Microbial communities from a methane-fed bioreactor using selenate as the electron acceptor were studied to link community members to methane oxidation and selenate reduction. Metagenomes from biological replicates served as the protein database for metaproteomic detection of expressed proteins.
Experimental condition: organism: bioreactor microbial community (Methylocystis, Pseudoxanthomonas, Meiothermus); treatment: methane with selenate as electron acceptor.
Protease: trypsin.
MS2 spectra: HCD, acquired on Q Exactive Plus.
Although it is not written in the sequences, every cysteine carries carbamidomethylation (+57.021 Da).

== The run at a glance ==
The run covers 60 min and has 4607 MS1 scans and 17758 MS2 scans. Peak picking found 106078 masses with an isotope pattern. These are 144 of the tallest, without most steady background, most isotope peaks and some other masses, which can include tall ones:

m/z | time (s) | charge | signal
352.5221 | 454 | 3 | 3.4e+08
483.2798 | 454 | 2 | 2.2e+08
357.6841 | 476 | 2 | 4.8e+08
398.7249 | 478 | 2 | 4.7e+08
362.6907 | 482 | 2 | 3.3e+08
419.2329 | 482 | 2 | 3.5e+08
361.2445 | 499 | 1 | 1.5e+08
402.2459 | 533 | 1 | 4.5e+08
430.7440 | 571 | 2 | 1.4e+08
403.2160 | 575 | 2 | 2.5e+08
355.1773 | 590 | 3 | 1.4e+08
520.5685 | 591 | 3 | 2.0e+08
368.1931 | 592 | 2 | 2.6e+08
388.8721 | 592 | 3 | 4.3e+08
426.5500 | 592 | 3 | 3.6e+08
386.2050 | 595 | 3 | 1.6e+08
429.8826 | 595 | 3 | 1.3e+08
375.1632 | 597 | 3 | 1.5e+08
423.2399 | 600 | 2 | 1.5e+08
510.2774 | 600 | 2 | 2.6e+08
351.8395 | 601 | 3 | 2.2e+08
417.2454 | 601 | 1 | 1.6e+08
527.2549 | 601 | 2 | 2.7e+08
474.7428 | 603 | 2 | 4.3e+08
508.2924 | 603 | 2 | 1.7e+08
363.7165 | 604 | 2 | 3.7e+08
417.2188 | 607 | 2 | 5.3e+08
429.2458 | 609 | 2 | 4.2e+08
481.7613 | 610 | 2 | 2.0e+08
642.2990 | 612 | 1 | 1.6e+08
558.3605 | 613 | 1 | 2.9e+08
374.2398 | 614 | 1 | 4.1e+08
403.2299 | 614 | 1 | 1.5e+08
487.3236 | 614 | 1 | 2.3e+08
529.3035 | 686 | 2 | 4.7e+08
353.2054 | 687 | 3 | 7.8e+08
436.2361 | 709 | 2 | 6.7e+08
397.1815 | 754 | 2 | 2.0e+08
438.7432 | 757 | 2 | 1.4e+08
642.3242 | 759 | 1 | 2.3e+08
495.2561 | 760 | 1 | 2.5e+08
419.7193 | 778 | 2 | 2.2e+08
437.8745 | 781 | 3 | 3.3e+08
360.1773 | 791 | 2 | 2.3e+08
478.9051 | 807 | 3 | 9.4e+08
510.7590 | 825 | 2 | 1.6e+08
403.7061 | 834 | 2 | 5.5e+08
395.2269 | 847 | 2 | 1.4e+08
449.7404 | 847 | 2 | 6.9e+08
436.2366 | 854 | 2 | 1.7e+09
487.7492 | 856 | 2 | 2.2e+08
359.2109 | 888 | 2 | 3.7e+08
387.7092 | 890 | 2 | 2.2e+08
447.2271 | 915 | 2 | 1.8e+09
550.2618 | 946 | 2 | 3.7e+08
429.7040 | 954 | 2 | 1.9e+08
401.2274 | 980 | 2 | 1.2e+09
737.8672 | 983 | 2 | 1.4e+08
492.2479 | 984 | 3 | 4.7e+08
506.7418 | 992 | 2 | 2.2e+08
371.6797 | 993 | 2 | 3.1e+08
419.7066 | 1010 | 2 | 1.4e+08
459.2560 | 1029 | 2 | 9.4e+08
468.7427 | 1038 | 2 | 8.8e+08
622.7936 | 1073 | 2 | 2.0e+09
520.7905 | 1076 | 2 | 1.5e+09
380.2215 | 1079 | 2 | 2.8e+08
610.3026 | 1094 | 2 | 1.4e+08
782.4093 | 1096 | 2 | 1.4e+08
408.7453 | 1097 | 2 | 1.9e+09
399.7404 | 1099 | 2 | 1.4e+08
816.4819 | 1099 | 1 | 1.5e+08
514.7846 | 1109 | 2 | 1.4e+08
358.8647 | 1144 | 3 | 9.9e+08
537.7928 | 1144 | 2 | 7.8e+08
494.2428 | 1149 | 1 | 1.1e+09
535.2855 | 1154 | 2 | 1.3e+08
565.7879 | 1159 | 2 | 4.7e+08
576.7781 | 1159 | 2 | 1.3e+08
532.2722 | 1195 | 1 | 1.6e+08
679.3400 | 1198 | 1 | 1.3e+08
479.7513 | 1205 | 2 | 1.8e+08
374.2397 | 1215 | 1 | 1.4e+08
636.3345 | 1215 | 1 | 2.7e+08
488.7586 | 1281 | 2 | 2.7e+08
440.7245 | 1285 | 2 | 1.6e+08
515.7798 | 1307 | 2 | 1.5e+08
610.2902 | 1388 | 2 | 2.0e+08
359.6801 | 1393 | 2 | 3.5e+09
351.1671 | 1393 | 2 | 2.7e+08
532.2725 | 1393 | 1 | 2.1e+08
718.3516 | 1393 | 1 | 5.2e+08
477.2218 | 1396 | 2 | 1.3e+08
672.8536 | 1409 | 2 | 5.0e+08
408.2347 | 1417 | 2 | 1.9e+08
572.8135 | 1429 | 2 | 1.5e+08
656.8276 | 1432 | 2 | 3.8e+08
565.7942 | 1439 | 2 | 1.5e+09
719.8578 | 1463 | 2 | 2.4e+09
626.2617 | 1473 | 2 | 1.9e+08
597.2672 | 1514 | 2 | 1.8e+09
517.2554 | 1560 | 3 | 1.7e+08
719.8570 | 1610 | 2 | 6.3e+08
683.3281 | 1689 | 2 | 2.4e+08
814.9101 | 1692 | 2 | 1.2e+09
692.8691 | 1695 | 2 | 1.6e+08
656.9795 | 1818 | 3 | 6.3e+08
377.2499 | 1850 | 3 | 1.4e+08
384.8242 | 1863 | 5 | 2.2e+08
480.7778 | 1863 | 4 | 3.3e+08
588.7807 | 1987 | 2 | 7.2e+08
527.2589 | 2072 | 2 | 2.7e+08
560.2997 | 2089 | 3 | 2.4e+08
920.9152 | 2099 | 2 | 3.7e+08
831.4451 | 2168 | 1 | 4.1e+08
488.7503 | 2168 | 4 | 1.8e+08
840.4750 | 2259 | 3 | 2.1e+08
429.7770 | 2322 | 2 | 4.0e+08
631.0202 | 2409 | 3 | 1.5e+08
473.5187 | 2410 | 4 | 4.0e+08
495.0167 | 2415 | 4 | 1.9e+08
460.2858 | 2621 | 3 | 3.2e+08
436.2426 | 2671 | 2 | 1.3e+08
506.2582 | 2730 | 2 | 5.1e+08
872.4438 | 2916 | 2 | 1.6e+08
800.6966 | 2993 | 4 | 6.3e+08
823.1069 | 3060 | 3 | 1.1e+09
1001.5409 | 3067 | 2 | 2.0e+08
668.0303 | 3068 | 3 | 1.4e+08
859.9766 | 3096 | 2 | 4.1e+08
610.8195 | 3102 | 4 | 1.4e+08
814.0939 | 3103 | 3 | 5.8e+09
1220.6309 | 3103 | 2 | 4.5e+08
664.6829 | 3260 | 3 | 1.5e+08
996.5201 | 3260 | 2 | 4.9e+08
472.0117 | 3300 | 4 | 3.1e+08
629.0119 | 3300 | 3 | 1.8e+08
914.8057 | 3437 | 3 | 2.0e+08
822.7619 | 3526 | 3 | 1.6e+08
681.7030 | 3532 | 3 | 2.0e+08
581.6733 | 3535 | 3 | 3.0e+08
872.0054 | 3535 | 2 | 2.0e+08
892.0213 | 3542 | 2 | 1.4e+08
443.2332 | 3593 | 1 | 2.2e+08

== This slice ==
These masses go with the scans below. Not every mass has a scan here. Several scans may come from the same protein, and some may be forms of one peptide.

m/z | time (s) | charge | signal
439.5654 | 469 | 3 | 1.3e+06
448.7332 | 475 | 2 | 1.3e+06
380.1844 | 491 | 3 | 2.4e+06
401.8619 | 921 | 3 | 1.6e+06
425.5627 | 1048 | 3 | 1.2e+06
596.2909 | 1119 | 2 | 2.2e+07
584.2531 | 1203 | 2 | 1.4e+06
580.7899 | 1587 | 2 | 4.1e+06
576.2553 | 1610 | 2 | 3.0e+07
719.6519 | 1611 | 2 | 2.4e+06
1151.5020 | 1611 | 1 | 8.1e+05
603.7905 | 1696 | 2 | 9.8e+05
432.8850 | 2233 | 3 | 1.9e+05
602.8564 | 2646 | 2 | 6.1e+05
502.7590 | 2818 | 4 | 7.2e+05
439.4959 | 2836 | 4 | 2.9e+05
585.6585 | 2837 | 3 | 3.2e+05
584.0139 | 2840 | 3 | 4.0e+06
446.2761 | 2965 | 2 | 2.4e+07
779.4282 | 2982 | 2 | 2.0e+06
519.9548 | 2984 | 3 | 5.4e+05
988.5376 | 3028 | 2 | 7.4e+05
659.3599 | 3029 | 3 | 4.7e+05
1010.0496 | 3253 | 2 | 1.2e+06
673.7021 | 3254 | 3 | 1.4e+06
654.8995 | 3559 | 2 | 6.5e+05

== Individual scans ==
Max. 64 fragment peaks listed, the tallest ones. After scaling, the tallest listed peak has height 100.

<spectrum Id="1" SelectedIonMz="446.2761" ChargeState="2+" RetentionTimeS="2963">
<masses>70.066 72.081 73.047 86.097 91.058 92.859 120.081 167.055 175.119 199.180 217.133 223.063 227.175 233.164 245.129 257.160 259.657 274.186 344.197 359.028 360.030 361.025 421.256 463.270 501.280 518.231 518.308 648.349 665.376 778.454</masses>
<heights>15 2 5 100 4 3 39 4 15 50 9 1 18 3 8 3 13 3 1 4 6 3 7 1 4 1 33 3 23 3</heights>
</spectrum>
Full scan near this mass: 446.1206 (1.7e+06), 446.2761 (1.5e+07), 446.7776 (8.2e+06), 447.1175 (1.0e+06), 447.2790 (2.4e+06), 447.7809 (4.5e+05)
Fragment ions: y1 at 175.119 | y2 at 274.186 | y3 at 421.256 | y4 at 518.308 | y4++ at 259.657 | y5 at 665.376 | y6 at 778.454 | b2 at 227.175 | y2-NH3 at 257.160 | y4-NH3 at 501.280 | y5-NH3 at 648.349 | a2 at 199.180 | FP-CO internal at 217.133 | FP internal at 245.129 | PFV internal at 344.197 | imm P at 70.066 | imm V at 72.081 | imm L/I at 86.097 | imm F at 120.081
ID: LLFPFVR
Posterior probability: 0.99
From: Protein-export protein SecB (secB, A0A9W6LQI1, Methylocystis echinoides)

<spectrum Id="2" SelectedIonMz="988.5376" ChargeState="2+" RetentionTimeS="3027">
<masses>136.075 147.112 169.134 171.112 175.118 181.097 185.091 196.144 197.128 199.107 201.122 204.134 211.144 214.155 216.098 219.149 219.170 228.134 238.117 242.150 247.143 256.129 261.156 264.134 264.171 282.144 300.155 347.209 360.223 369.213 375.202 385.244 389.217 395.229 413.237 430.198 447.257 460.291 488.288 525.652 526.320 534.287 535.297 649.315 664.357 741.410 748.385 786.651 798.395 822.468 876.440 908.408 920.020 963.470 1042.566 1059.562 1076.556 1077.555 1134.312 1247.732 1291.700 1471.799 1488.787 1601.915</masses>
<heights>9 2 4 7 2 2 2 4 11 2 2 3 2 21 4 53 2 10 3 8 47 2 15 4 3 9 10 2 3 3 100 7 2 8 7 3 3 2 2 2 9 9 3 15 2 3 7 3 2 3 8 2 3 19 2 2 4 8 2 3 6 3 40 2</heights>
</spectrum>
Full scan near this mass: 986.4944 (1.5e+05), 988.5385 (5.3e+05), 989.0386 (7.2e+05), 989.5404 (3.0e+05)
Fragment ions: y1 at 147.112 | y2 at 204.134 | y3 at 261.156 | y4 at 360.223 | y5 at 447.257 | y6 at 534.287 | y7 at 649.315 | y8 at 748.385 | y9 at 876.440 | y10 at 963.470 | y11 at 1076.556 | y15 at 1488.787 | b2 at 247.143 | b3 at 375.202 | b4 at 488.288 | a2 at 219.149 | a3 at 347.209 | a4 at 460.291 | PT-CO internal at 171.112 | PT-H2O internal at 181.097 | PT internal at 199.107 | LS internal at 201.122 | IP internal at 211.144 | QI-CO internal at 214.155 | SQ internal at 216.098 | VQ internal at 228.134 | QI internal at 242.150 | PTT-H2O internal at 282.144 | PTT internal at 300.155 | IPTT internal at 413.237 | PTTLL internal at 526.320
ID: FVQIPTTLLSQVDSSVGGK
Posterior probability: 0.99
From: Multifunctional fusion protein (aroK, A0A9W6LQN3, Methylocystis echinoides)

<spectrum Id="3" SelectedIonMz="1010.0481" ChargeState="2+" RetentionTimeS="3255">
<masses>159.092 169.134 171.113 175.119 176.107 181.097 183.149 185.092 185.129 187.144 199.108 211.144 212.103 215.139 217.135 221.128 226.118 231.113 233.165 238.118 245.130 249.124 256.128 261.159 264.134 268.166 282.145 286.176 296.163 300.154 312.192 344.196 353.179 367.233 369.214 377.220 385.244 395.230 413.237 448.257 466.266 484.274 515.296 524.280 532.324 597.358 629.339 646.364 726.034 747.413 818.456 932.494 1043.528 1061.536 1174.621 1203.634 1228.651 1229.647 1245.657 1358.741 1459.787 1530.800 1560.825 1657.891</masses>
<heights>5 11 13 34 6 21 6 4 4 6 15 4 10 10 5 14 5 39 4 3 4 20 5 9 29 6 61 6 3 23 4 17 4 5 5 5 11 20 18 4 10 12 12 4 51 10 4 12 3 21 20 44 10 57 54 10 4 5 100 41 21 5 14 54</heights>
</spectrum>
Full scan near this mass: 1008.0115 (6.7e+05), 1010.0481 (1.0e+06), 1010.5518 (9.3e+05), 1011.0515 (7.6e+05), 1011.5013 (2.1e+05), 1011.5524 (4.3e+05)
Fragment ions: y1 at 175.119 | y4 at 532.324 | y5 at 646.364 | y6 at 747.413 | y7 at 818.456 | y8 at 932.494 | y9 at 1061.536 | y10 at 1174.621 | y11 at 1245.657 | y12 at 1358.741 | y13 at 1459.787 | y14 at 1560.825 | y15 at 1657.891 | b2 at 249.124 | y4-NH3 at 515.296 | y5-NH3 at 629.339 | y9-H2O at 1043.528 | b2-H2O at 231.113 | b3-H2O at 344.196 | a2 at 221.128 | PT-CO internal at 171.113 | PT-H2O internal at 181.097 | LP-CO internal at 183.149 | IA internal at 185.129 | TL-CO internal at 187.144 | PT internal at 199.108 | LP internal at 211.144 | NP internal at 212.103 | TL internal at 215.139 | PF-CO internal at 217.135 | FL-CO internal at 233.165 | PF internal at 245.130 | FL internal at 261.159 | TIA-H2O internal at 268.166 | PTT-H2O internal at 282.145 | TIA internal at 286.176 | PTT internal at 300.154 | TLP internal at 312.192 | TLPT internal at 413.237 | PTTIA internal at 484.274 | PTTIAL internal at 597.358
ID: FTLPTTIALENATNPFLR
Posterior probability: 0.99
From: Hydroxyacylglutathione hydrolase (gloB, A0A9W6GRF7, Methylocystis echinoides)

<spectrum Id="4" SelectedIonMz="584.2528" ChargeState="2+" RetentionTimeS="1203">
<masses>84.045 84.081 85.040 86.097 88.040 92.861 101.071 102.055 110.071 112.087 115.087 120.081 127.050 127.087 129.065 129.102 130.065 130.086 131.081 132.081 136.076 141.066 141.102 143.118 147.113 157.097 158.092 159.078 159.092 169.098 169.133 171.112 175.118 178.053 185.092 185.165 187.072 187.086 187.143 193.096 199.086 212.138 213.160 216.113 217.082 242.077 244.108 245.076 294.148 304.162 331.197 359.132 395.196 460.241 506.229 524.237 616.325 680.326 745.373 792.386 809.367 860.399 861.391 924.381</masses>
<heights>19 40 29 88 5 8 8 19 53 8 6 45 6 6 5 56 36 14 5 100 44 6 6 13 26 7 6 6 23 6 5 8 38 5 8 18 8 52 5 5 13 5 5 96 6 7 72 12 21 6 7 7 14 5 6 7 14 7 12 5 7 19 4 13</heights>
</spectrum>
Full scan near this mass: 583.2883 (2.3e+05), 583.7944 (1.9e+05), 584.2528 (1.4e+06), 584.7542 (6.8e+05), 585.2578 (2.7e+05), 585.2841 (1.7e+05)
Fragment ions: y1 at 147.113 | y2 at 294.148 | y3 at 395.196 | y4 at 524.237 | y6 at 680.326 | y7 at 809.367 | b2 at 244.108 | b3 at 359.132 | y1-H2O at 129.102 | y1-NH3 at 130.086 | y3-CH4SO at 331.197 | y4-CH4SO at 460.241 | y4-H2O at 506.229 | y6-CH4SO at 616.325 | y7-CH4SO at 745.373 | y8-CH4SO at 860.399 | a2 at 216.113 | imm E-H2O at 84.045 | imm K-NH3 at 84.081 | imm D at 88.040 | imm E at 102.055 | imm W at 159.092
ID: GWDEGVETM[Oxidation]K
Posterior probability: 0.99
From: Peptidyl-prolyl cis-trans isomerase (fbp_1, A0A9W6GQU1, Methylocystis echinoides)

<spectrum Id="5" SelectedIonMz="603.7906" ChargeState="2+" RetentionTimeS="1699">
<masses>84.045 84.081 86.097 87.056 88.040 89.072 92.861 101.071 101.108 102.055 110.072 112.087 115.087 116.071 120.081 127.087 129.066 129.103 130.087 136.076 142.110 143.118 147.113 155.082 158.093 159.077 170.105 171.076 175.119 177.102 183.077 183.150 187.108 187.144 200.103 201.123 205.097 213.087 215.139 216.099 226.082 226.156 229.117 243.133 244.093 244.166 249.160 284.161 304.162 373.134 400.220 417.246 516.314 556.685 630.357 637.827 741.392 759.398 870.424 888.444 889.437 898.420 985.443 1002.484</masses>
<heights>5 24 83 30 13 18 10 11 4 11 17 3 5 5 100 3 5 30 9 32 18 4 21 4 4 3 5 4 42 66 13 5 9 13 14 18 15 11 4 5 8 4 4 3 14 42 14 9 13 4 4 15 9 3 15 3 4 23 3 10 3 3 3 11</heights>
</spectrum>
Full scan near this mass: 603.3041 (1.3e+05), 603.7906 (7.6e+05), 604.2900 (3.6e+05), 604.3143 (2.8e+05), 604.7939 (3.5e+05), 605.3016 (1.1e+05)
Fragment ions: y1 at 175.119 | y2 at 304.162 | y3 at 417.246 | y4 at 516.314 | y5 at 630.357 | y6 at 759.398 | y7 at 888.444 | y8 at 1002.484 | b2 at 205.097 | y1-NH3 at 158.093 | y3-NH3 at 400.220 | y6-H2O at 741.392 | y7-H2O at 870.424 | a2 at 177.102 | LE-CO internal at 215.139 | NE-CO internal at 216.099 | NE-H2O internal at 226.082 | LE internal at 243.133 | NE internal at 244.093 | NEE internal at 373.134 | imm E-H2O at 84.045 | imm L/I at 86.097 | imm N at 87.056 | imm E at 102.055 | imm R-NH3 at 112.087 | imm F at 120.081
ID: GFNEENVLER
Posterior probability: 0.99
From: NAD regulator (LMG27198_10320, A0A9W6GSI7, Methylocystis echinoides)

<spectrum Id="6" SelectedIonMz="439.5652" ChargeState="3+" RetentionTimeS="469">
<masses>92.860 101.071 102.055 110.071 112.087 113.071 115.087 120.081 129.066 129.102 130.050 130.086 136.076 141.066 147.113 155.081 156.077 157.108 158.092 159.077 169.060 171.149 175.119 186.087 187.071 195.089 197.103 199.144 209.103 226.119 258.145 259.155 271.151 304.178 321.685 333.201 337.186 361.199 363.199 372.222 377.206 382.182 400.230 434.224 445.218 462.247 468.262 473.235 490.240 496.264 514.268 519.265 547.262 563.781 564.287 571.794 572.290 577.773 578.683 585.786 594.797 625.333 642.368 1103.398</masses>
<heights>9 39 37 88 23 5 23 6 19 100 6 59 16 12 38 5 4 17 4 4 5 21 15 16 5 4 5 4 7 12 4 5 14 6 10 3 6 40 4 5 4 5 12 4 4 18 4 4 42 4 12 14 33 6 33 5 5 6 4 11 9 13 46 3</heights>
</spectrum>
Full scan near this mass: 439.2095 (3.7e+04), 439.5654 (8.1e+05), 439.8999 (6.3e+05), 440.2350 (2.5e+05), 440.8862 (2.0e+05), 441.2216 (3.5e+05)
Fragment ions: y1 at 147.113 | y3 at 372.222 | y6 at 642.368 | y6++ at 321.685 | b2 at 304.178 | b3 at 361.199 | b4 at 490.240 | b5 at 547.262 | b9++ at 473.235 | b11++ at 585.786 | y1-H2O at 129.102 | y1-NH3 at 130.086 | y2-NH3 at 258.145 | y6-NH3 at 625.333 | y7-NH3++ at 377.206 | y11-H2O++ at 571.794 | y11-NH3++ at 572.290 | a3 at 333.201 | a4 at 462.247 | a5 at 519.265 | GGR internal at 271.151 | imm Q at 101.071 | imm E at 102.055 | imm R-NH3 at 112.087 | imm F at 120.081
ID: RFGEGQGGRPQK
Posterior probability: 0.99
From: Probable periplasmic serine endoprotease DegP-like (EHO51_03195, A0A3G8M1M2, Methylocystis rosea)

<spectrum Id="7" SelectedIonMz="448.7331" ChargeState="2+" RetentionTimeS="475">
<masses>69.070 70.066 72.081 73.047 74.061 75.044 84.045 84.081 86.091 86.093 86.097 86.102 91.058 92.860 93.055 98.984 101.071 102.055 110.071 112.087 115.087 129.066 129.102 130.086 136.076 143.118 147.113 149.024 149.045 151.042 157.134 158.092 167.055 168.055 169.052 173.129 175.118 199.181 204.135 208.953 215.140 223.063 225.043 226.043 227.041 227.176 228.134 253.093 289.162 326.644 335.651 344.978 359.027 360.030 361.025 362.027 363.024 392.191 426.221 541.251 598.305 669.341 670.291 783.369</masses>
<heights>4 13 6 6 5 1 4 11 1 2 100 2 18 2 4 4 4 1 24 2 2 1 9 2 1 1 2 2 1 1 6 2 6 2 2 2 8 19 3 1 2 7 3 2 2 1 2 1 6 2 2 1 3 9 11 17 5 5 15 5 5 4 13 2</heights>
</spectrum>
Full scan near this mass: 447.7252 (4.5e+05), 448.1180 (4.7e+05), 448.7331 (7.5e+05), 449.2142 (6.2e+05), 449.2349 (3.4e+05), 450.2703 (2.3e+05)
Fragment ions: y1 at 175.118 | y3 at 289.162 | y4 at 426.221 | y5 at 541.251 | y6 at 670.291 | y6++ at 335.651 | y7 at 783.369 | y7++ at 392.191 | b2 at 227.176 | y1-NH3 at 158.092 | y6-H2O++ at 326.644 | a2 at 199.181 | DH internal at 253.093 | imm E-H2O at 84.045 | imm L/I at 86.097 | imm E at 102.055 | imm H at 110.071 | imm R-NH3 at 112.087
ID: IIEDHGGR
Posterior probability: 0.99
From: histidine kinase (ntrY, A0A9W6GUT3, Methylocystis echinoides)

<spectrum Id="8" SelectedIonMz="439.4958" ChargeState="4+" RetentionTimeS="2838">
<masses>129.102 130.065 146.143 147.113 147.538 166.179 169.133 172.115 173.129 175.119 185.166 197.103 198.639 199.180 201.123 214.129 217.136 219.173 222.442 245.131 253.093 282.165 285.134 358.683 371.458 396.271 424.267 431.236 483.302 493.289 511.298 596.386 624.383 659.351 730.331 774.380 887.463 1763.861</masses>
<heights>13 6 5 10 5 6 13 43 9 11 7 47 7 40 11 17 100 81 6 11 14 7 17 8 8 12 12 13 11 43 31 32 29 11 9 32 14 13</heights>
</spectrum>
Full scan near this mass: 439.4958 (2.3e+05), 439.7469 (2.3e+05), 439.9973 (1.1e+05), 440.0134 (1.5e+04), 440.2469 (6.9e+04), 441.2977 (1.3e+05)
Fragment ions: y1 at 147.113 | y3 at 431.236 | y5 at 659.351 | y6 at 774.380 | y7 at 887.463 | b2 at 214.129 | b4 at 424.267 | b5 at 511.298 | b6 at 624.383 | y1-H2O at 129.102 | b2-NH3 at 197.103 | b5-H2O at 493.289 | a4 at 396.271 | a5 at 483.302 | a6 at 596.386
ID: GRPLSLMILDIDHFK
Posterior probability: 0.99
From: diguanylate cyclase (pleD, A0A9W6GT60, Methylocystis echinoides)

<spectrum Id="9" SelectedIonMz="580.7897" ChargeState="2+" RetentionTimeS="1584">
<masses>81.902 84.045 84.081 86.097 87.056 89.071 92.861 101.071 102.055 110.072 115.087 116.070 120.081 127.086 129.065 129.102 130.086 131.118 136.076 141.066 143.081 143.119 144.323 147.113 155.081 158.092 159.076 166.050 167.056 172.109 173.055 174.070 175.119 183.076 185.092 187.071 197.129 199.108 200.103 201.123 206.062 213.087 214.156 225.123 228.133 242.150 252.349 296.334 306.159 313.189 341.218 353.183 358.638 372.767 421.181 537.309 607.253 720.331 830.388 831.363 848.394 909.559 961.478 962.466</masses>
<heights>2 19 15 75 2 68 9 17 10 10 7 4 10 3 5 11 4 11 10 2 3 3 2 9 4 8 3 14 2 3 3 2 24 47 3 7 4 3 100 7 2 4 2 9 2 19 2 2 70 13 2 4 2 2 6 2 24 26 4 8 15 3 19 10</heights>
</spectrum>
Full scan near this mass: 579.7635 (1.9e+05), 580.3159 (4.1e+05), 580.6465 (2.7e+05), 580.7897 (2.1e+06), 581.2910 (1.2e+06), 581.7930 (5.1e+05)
Fragment ions: y1 at 175.119 | y2 at 306.159 | y3 at 421.181 | y5 at 607.253 | y6 at 720.331 | y7 at 848.394 | y8 at 961.478 | b2 at 200.103 | b3 at 313.189 | y1-NH3 at 158.092 | y7-H2O at 830.388 | y7-NH3 at 831.363 | b2-NH3 at 183.076 | b5-NH3 at 537.309 | a2 at 172.109 | GE-CO internal at 159.076 | GE internal at 187.071 | QI-CO internal at 214.156 | QI internal at 242.150 | imm E-H2O at 84.045 | imm L/I at 86.097 | imm Q at 101.071 | imm E at 102.055
ID: AQIQIGEDMR
Posterior probability: 0.99
From: Porin (LMG27198_16690, A0A9W6LRP9, Methylocystis echinoides)

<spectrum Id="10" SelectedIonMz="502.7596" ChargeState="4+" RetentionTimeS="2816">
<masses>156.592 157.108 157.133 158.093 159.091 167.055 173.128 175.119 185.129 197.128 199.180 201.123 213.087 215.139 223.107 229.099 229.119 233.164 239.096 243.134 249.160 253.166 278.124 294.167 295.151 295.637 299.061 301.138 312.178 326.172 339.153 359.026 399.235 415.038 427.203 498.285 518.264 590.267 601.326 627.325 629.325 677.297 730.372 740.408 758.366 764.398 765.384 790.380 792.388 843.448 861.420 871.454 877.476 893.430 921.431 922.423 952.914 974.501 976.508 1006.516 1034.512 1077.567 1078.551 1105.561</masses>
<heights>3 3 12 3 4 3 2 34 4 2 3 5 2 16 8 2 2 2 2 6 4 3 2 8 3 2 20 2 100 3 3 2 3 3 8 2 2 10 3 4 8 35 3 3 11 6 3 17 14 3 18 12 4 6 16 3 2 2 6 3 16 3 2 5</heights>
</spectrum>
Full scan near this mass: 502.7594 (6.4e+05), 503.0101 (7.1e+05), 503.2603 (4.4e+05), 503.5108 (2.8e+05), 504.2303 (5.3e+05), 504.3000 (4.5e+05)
Fragment ions: y1 at 175.119 | y2 at 312.178 | y2++ at 156.592 | y3 at 427.203 | y4 at 590.267 | y4++ at 295.637 | y5 at 677.297 | y5++ at 339.153 | y6 at 790.380 | y7 at 861.420 | y8 at 974.501 | b2 at 243.134 | b6 at 740.408 | b7 at 871.454 | b8 at 1034.512 | y1-H2O at 157.108 | y1-NH3 at 158.093 | y2-H2O at 294.167 | y2-NH3 at 295.151 | a2 at 215.139 | a8 at 1006.516 | LA-CO internal at 157.133 | LS-CO internal at 173.128 | LA internal at 185.129 | LS internal at 201.123 | PM internal at 229.099 | IRPM internal at 498.285
ID: VE[Methyl]IRPMMYLALSYDHR
Posterior probability: 0.75
Competing matches: VEIR[Methyl]PMMYLALSYDHR (prob. 0.10); something else (prob. 0.15)
The site of the modification is ambiguous.
From: Dihydrolipoyllysine-residue succinyltransferase component of 2-oxoglutarate dehydrogenase complex (sucB, A0A9W6GQY9, Methylocystis echinoides)

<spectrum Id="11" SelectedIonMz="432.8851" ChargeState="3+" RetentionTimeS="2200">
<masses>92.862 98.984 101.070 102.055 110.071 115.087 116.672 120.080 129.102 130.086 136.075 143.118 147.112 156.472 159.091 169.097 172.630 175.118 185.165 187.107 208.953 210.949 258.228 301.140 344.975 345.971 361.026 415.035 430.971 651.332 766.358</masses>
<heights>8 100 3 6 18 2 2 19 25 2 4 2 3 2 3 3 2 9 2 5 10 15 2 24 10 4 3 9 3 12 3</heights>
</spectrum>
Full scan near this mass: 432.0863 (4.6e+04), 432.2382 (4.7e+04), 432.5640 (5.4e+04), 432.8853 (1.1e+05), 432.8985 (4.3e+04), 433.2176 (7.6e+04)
Fragment ions: -
ID: unidentified

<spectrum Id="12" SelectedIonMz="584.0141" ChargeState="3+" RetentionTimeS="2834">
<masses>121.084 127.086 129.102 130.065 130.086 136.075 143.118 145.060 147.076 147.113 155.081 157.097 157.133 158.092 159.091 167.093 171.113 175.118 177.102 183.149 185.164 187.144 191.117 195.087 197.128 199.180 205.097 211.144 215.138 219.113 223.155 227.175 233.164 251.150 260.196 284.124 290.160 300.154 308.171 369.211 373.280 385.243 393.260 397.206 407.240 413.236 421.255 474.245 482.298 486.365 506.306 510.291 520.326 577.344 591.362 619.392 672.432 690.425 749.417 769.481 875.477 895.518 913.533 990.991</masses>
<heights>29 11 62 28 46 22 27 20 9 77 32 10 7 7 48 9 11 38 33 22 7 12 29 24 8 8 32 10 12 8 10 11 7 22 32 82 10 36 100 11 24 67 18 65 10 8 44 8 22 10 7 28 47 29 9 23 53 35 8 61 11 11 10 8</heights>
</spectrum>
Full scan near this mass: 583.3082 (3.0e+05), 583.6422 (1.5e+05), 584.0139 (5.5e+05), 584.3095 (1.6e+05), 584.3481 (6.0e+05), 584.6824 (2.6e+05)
Fragment ions: y1 at 147.113 | y2 at 260.196 | y3 at 373.280 | y3++ at 187.144 | y6 at 672.432 | y7 at 769.481 | y7++ at 385.243 | y9 at 913.533 | b2 at 171.113 | b3 at 308.171 | b4 at 421.255 | b5 at 520.326 | b6 at 619.392 | b7 at 690.425 | y1-H2O at 129.102 | y1-NH3 at 130.086 | y9-H2O at 895.518 | b3-H2O at 290.160 | a2 at 143.118 | a4 at 393.260 | PG-CO internal at 127.086 | GS internal at 145.060 | PG internal at 155.081 | GH-CO internal at 167.093 | FG-CO internal at 177.102 | AF-CO internal at 191.117 | GH internal at 195.087 | LL-CO internal at 199.180 | FG internal at 205.097 | AF internal at 219.113 | HI-CO internal at 223.155 | LL internal at 227.175 | HI internal at 251.150 | GE[Methyl]V internal at 300.154 | PGE[Methyl]V internal at 397.206 | GHIV internal at 407.240 | GE[Methyl]VL internal at 413.236 | PGE[Methyl]VL internal at 510.291
ID: LGHIVVAFGSPGE[Methyl]VLLK
Posterior probability: 0.80
Competing matches: something else (prob. 0.20)
From: Amino acid ABC transporter substrate-binding protein (LMG27198_46090, A0A9W6LUJ3, Methylocystis echinoides), if the peptide is right

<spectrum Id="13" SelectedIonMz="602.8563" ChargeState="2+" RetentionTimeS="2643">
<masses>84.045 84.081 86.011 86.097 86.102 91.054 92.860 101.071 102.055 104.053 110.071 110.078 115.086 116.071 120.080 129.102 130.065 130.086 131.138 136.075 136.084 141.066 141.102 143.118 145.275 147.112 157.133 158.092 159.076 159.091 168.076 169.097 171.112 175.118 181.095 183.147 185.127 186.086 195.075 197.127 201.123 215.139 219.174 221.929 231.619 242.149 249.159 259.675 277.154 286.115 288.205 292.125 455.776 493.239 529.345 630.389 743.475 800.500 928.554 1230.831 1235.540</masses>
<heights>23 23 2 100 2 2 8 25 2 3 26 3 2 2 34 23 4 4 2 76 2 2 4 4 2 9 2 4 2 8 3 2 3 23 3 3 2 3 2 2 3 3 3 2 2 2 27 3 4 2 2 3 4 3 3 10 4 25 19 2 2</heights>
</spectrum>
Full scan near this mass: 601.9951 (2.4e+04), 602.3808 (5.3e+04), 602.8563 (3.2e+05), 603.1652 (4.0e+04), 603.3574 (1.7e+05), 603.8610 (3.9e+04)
Fragment ions: y1 at 175.118 | y2 at 288.205 | y4 at 529.345 | y5 at 630.389 | y6 at 743.475 | y7 at 800.500 | y8 at 928.554 | b2 at 277.154 | y1-NH3 at 158.092 | y8-H2O++ at 455.776 | a2 at 249.159 | GL-CO internal at 143.118 | GL internal at 171.112 | QG internal at 186.086 | LT-H2O internal at 197.127 | LT internal at 215.139 | QL internal at 242.149 | imm Q-NH3 at 84.045 | imm L/I at 86.097 | imm Q at 101.071 | imm Y at 136.075
ID: LYQGLTQLLR
Posterior probability: 0.99
From: Bifunctional glutamine synthetase adenylyltransferase/adenylyl-removing enzyme (glnE, A0ABX6EHD3, Methylocystis rosea)

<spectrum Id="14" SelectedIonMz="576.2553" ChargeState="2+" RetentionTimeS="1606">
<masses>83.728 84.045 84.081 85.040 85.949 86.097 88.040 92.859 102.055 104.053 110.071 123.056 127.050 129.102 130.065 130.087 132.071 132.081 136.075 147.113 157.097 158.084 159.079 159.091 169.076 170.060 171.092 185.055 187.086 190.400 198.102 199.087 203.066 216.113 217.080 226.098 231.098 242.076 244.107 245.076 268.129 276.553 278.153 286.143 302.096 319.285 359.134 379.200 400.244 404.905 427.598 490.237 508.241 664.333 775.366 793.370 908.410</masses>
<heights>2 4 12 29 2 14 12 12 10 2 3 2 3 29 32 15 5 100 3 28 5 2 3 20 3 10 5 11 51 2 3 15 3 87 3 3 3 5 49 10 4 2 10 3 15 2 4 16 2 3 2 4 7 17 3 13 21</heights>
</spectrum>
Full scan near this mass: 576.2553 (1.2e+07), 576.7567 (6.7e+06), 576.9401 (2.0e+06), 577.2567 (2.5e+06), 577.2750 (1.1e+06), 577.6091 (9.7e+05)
Compared with scan 4, the neutral mass is about 15.99 Da lighter. Recurring here: scan 4's b2, b3 and y1. Moved by the same mass: scan 4's y2 to 278.153, y3 to 379.200, y4 to 508.241, y6 to 664.333, y7 to 793.370.
Fragment ions: y1 at 147.113 | y2 at 278.153 | y3 at 379.200 | y4 at 508.241 | y6 at 664.333 | y7 at 793.370 | b2 at 244.107 | b3 at 359.134 | y1-H2O at 129.102 | y1-NH3 at 130.087 | y4-H2O at 490.237 | y7-H2O at 775.366 | b2-H2O at 226.098 | a2 at 216.113 | GV internal at 157.097 | DE-CO internal at 217.080 | ET internal at 231.098 | DE internal at 245.076 | DEG internal at 302.096 | imm E-H2O at 84.045 | imm K-NH3 at 84.081 | imm D at 88.040 | imm E at 102.055 | imm M at 104.053 | imm W at 159.091
ID: GWDEGVETMK
Posterior probability: 0.99
From: Peptidyl-prolyl cis-trans isomerase (fbp_1, A0A9W6GQU1, Methylocystis echinoides)

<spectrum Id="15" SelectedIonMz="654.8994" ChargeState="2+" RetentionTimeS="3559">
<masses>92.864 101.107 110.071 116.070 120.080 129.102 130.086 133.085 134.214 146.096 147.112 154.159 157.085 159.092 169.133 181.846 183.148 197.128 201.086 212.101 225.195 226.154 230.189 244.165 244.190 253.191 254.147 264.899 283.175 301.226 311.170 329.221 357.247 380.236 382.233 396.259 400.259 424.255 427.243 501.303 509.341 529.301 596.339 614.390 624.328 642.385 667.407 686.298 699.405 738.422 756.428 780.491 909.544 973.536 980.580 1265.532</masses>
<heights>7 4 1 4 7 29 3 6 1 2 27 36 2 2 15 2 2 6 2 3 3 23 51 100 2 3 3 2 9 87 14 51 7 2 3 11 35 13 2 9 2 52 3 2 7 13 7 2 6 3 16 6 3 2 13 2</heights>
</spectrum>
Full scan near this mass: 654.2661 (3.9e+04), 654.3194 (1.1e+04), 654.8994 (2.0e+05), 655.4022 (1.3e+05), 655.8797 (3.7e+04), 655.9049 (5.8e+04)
Fragment ions: -
ID: unidentified

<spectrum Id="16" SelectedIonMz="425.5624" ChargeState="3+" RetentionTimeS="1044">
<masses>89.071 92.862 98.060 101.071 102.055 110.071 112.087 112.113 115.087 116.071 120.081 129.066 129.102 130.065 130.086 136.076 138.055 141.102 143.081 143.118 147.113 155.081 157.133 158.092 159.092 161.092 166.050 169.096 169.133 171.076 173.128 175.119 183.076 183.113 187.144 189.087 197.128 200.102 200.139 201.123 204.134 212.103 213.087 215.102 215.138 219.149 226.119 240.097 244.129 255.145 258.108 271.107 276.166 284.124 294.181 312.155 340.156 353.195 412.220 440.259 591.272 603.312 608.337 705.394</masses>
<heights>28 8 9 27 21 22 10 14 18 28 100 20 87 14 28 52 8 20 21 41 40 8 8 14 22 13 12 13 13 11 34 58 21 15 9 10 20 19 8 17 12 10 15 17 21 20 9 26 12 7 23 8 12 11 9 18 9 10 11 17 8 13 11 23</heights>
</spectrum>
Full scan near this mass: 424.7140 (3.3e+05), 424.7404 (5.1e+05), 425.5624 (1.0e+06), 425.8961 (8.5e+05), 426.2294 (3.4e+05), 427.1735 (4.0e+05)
Fragment ions: y1 at 147.113 | y2 at 294.181 | y5 at 608.337 | y6 at 705.394 | y6++ at 353.195 | b2 at 200.102 | y1-H2O at 129.102 | y1-NH3 at 130.086 | b2-NH3 at 183.076 | PAD internal at 284.124 | PADK internal at 412.220 | imm Q at 101.071 | imm E at 102.055 | imm F at 120.081
ID: AQQEIPADKFK
Posterior probability: 0.99
From: S41 family peptidase (F7D13_08570, A0ABX6EJF9, Methylocystis rosea)

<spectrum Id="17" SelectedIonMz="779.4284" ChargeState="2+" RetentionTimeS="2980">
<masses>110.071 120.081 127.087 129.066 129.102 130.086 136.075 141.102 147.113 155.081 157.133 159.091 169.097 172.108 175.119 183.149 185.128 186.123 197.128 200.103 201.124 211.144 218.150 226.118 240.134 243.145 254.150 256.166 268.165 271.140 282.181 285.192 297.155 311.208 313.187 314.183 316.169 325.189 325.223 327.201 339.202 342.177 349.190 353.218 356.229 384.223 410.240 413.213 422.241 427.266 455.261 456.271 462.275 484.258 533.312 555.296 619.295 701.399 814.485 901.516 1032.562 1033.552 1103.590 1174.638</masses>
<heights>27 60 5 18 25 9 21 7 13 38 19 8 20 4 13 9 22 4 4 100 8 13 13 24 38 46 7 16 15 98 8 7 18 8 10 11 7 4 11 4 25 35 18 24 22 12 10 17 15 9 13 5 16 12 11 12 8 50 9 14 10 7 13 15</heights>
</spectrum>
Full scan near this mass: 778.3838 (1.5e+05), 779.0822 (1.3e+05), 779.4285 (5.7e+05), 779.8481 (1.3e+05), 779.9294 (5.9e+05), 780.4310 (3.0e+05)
Fragment ions: y1 at 147.113 | y2 at 218.150 | y3 at 349.190 | y4 at 462.275 | y5 at 533.312 | y7 at 701.399 | y8 at 814.485 | y9 at 901.516 | y10 at 1032.562 | y11 at 1103.590 | y12 at 1174.638 | b2 at 129.066 | b3 at 200.103 | b4 at 271.140 | b5 at 384.223 | b6 at 455.261 | y1-H2O at 129.102 | y1-NH3 at 130.086 | y2-NH3 at 201.124 | a3 at 172.108 | a4 at 243.145 | a5 at 356.229 | a6 at 427.266 | PAA internal at 240.134 | AAI internal at 256.166 | LPA internal at 282.181 | GAAI internal at 313.187 | ALM internal at 316.169 | AAIA internal at 327.201 | LPAA internal at 353.218 | PAALM internal at 484.258 | PAALMA internal at 555.296
ID: AGAAIAAMSLPAALMAK
Posterior probability: 0.99
From: enoyl-CoA hydratase (LMG27198_28830, A0A9W6LSX1, Methylocystis echinoides)

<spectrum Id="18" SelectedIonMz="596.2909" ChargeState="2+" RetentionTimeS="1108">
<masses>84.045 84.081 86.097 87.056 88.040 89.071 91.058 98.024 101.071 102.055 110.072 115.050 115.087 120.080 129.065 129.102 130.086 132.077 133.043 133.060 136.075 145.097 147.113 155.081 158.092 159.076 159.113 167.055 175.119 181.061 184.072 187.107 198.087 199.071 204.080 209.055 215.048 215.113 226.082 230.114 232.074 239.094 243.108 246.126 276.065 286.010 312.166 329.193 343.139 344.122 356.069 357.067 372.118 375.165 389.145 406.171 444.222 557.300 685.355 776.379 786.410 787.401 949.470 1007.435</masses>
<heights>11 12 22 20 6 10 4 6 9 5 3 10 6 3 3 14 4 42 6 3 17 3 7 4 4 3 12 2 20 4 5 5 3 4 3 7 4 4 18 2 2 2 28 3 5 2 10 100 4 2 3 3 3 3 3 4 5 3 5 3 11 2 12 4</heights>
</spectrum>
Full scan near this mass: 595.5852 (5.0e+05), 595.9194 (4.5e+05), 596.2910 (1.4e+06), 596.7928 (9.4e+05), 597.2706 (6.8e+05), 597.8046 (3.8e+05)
Fragment ions: y1 at 175.119 | y5 at 557.300 | y6 at 685.355 | y7 at 786.410 | y8 at 949.470 | b2 at 243.108 | b3 at 406.171 | y1-NH3 at 158.092 | b2-NH3 at 226.082 | b3-NH3 at 389.145 | a1 at 87.056 | a2 at 215.113 | imm Q-NH3 at 84.045 | imm D at 88.040 | imm Q at 101.071 | imm Y at 136.075
ID: NQYTQVDPAR
Posterior probability: 0.85
Competing matches: something else (prob. 0.15)
From: Amino acid ABC transporter substrate-binding protein (LMG27198_46090, A0A9W6LUJ3, Methylocystis echinoides)

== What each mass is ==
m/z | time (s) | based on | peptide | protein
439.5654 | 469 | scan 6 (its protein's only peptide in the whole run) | RFGEGQGGRPQK | Probable periplasmic serine endoprotease DegP-like (A0A3G8M1M2) (rests on one peptide)
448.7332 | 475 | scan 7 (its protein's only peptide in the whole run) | IIEDHGGR | ntrY (rests on one peptide)
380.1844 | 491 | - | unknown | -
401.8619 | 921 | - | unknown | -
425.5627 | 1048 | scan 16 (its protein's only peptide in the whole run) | AQQEIPADKFK | S41 family peptidase (A0ABX6EJF9) (rests on one peptide)
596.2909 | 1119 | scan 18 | NQYTQVDPAR | Amino acid ABC transporter substrate-binding protein (A0A9W6LUJ3)
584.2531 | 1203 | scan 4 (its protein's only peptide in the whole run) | GWDEGVETM[Oxidation]K | Peptidyl-prolyl cis-trans isomerase (A0A9W6GQU1) (rests on one peptide)
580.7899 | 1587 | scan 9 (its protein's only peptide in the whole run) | AQIQIGEDMR | Porin (A0A9W6LRP9) (rests on one peptide)
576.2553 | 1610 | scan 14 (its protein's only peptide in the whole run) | GWDEGVETMK | Peptidyl-prolyl cis-trans isomerase (A0A9W6GQU1) (rests on one peptide)
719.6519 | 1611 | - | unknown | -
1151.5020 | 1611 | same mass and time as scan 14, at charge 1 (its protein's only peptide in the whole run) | GWDEGVETMK | Peptidyl-prolyl cis-trans isomerase (A0A9W6GQU1) (rests on one peptide)
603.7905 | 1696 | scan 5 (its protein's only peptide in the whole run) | GFNEENVLER | NAD regulator (A0A9W6GSI7) (rests on one peptide)
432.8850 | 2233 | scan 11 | unknown | -
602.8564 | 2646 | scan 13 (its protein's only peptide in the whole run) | LYQGLTQLLR | glnE (rests on one peptide)
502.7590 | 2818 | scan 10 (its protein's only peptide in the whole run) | VE[Methyl]IRPMMYLALSYDHR (site uncertain) | sucB (rests on one peptide)
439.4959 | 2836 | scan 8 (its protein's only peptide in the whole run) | GRPLSLMILDIDHFK | pleD (rests on one peptide)
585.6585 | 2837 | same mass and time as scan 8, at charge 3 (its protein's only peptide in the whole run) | GRPLSLMILDIDHFK | pleD (rests on one peptide)
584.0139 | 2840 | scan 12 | LGHIVVAFGSPGE[Methyl]VLLK (uncertain) | Amino acid ABC transporter substrate-binding protein (A0A9W6LUJ3), if the peptide is right
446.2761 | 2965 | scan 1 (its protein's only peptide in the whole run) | LLFPFVR | secB (rests on one peptide)
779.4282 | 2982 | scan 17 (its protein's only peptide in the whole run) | AGAAIAAMSLPAALMAK | enoyl-CoA hydratase (A0A9W6LSX1) (rests on one peptide)
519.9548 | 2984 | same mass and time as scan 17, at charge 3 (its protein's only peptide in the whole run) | AGAAIAAMSLPAALMAK | enoyl-CoA hydratase (A0A9W6LSX1) (rests on one peptide)
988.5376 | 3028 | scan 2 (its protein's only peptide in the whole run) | FVQIPTTLLSQVDSSVGGK | aroK (rests on one peptide)
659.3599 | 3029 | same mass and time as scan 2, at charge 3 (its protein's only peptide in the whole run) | FVQIPTTLLSQVDSSVGGK | aroK (rests on one peptide)
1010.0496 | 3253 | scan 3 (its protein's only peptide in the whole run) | FTLPTTIALENATNPFLR | gloB (rests on one peptide)
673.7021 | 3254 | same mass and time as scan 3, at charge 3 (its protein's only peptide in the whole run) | FTLPTTIALENATNPFLR | gloB (rests on one peptide)
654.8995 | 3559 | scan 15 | unknown | -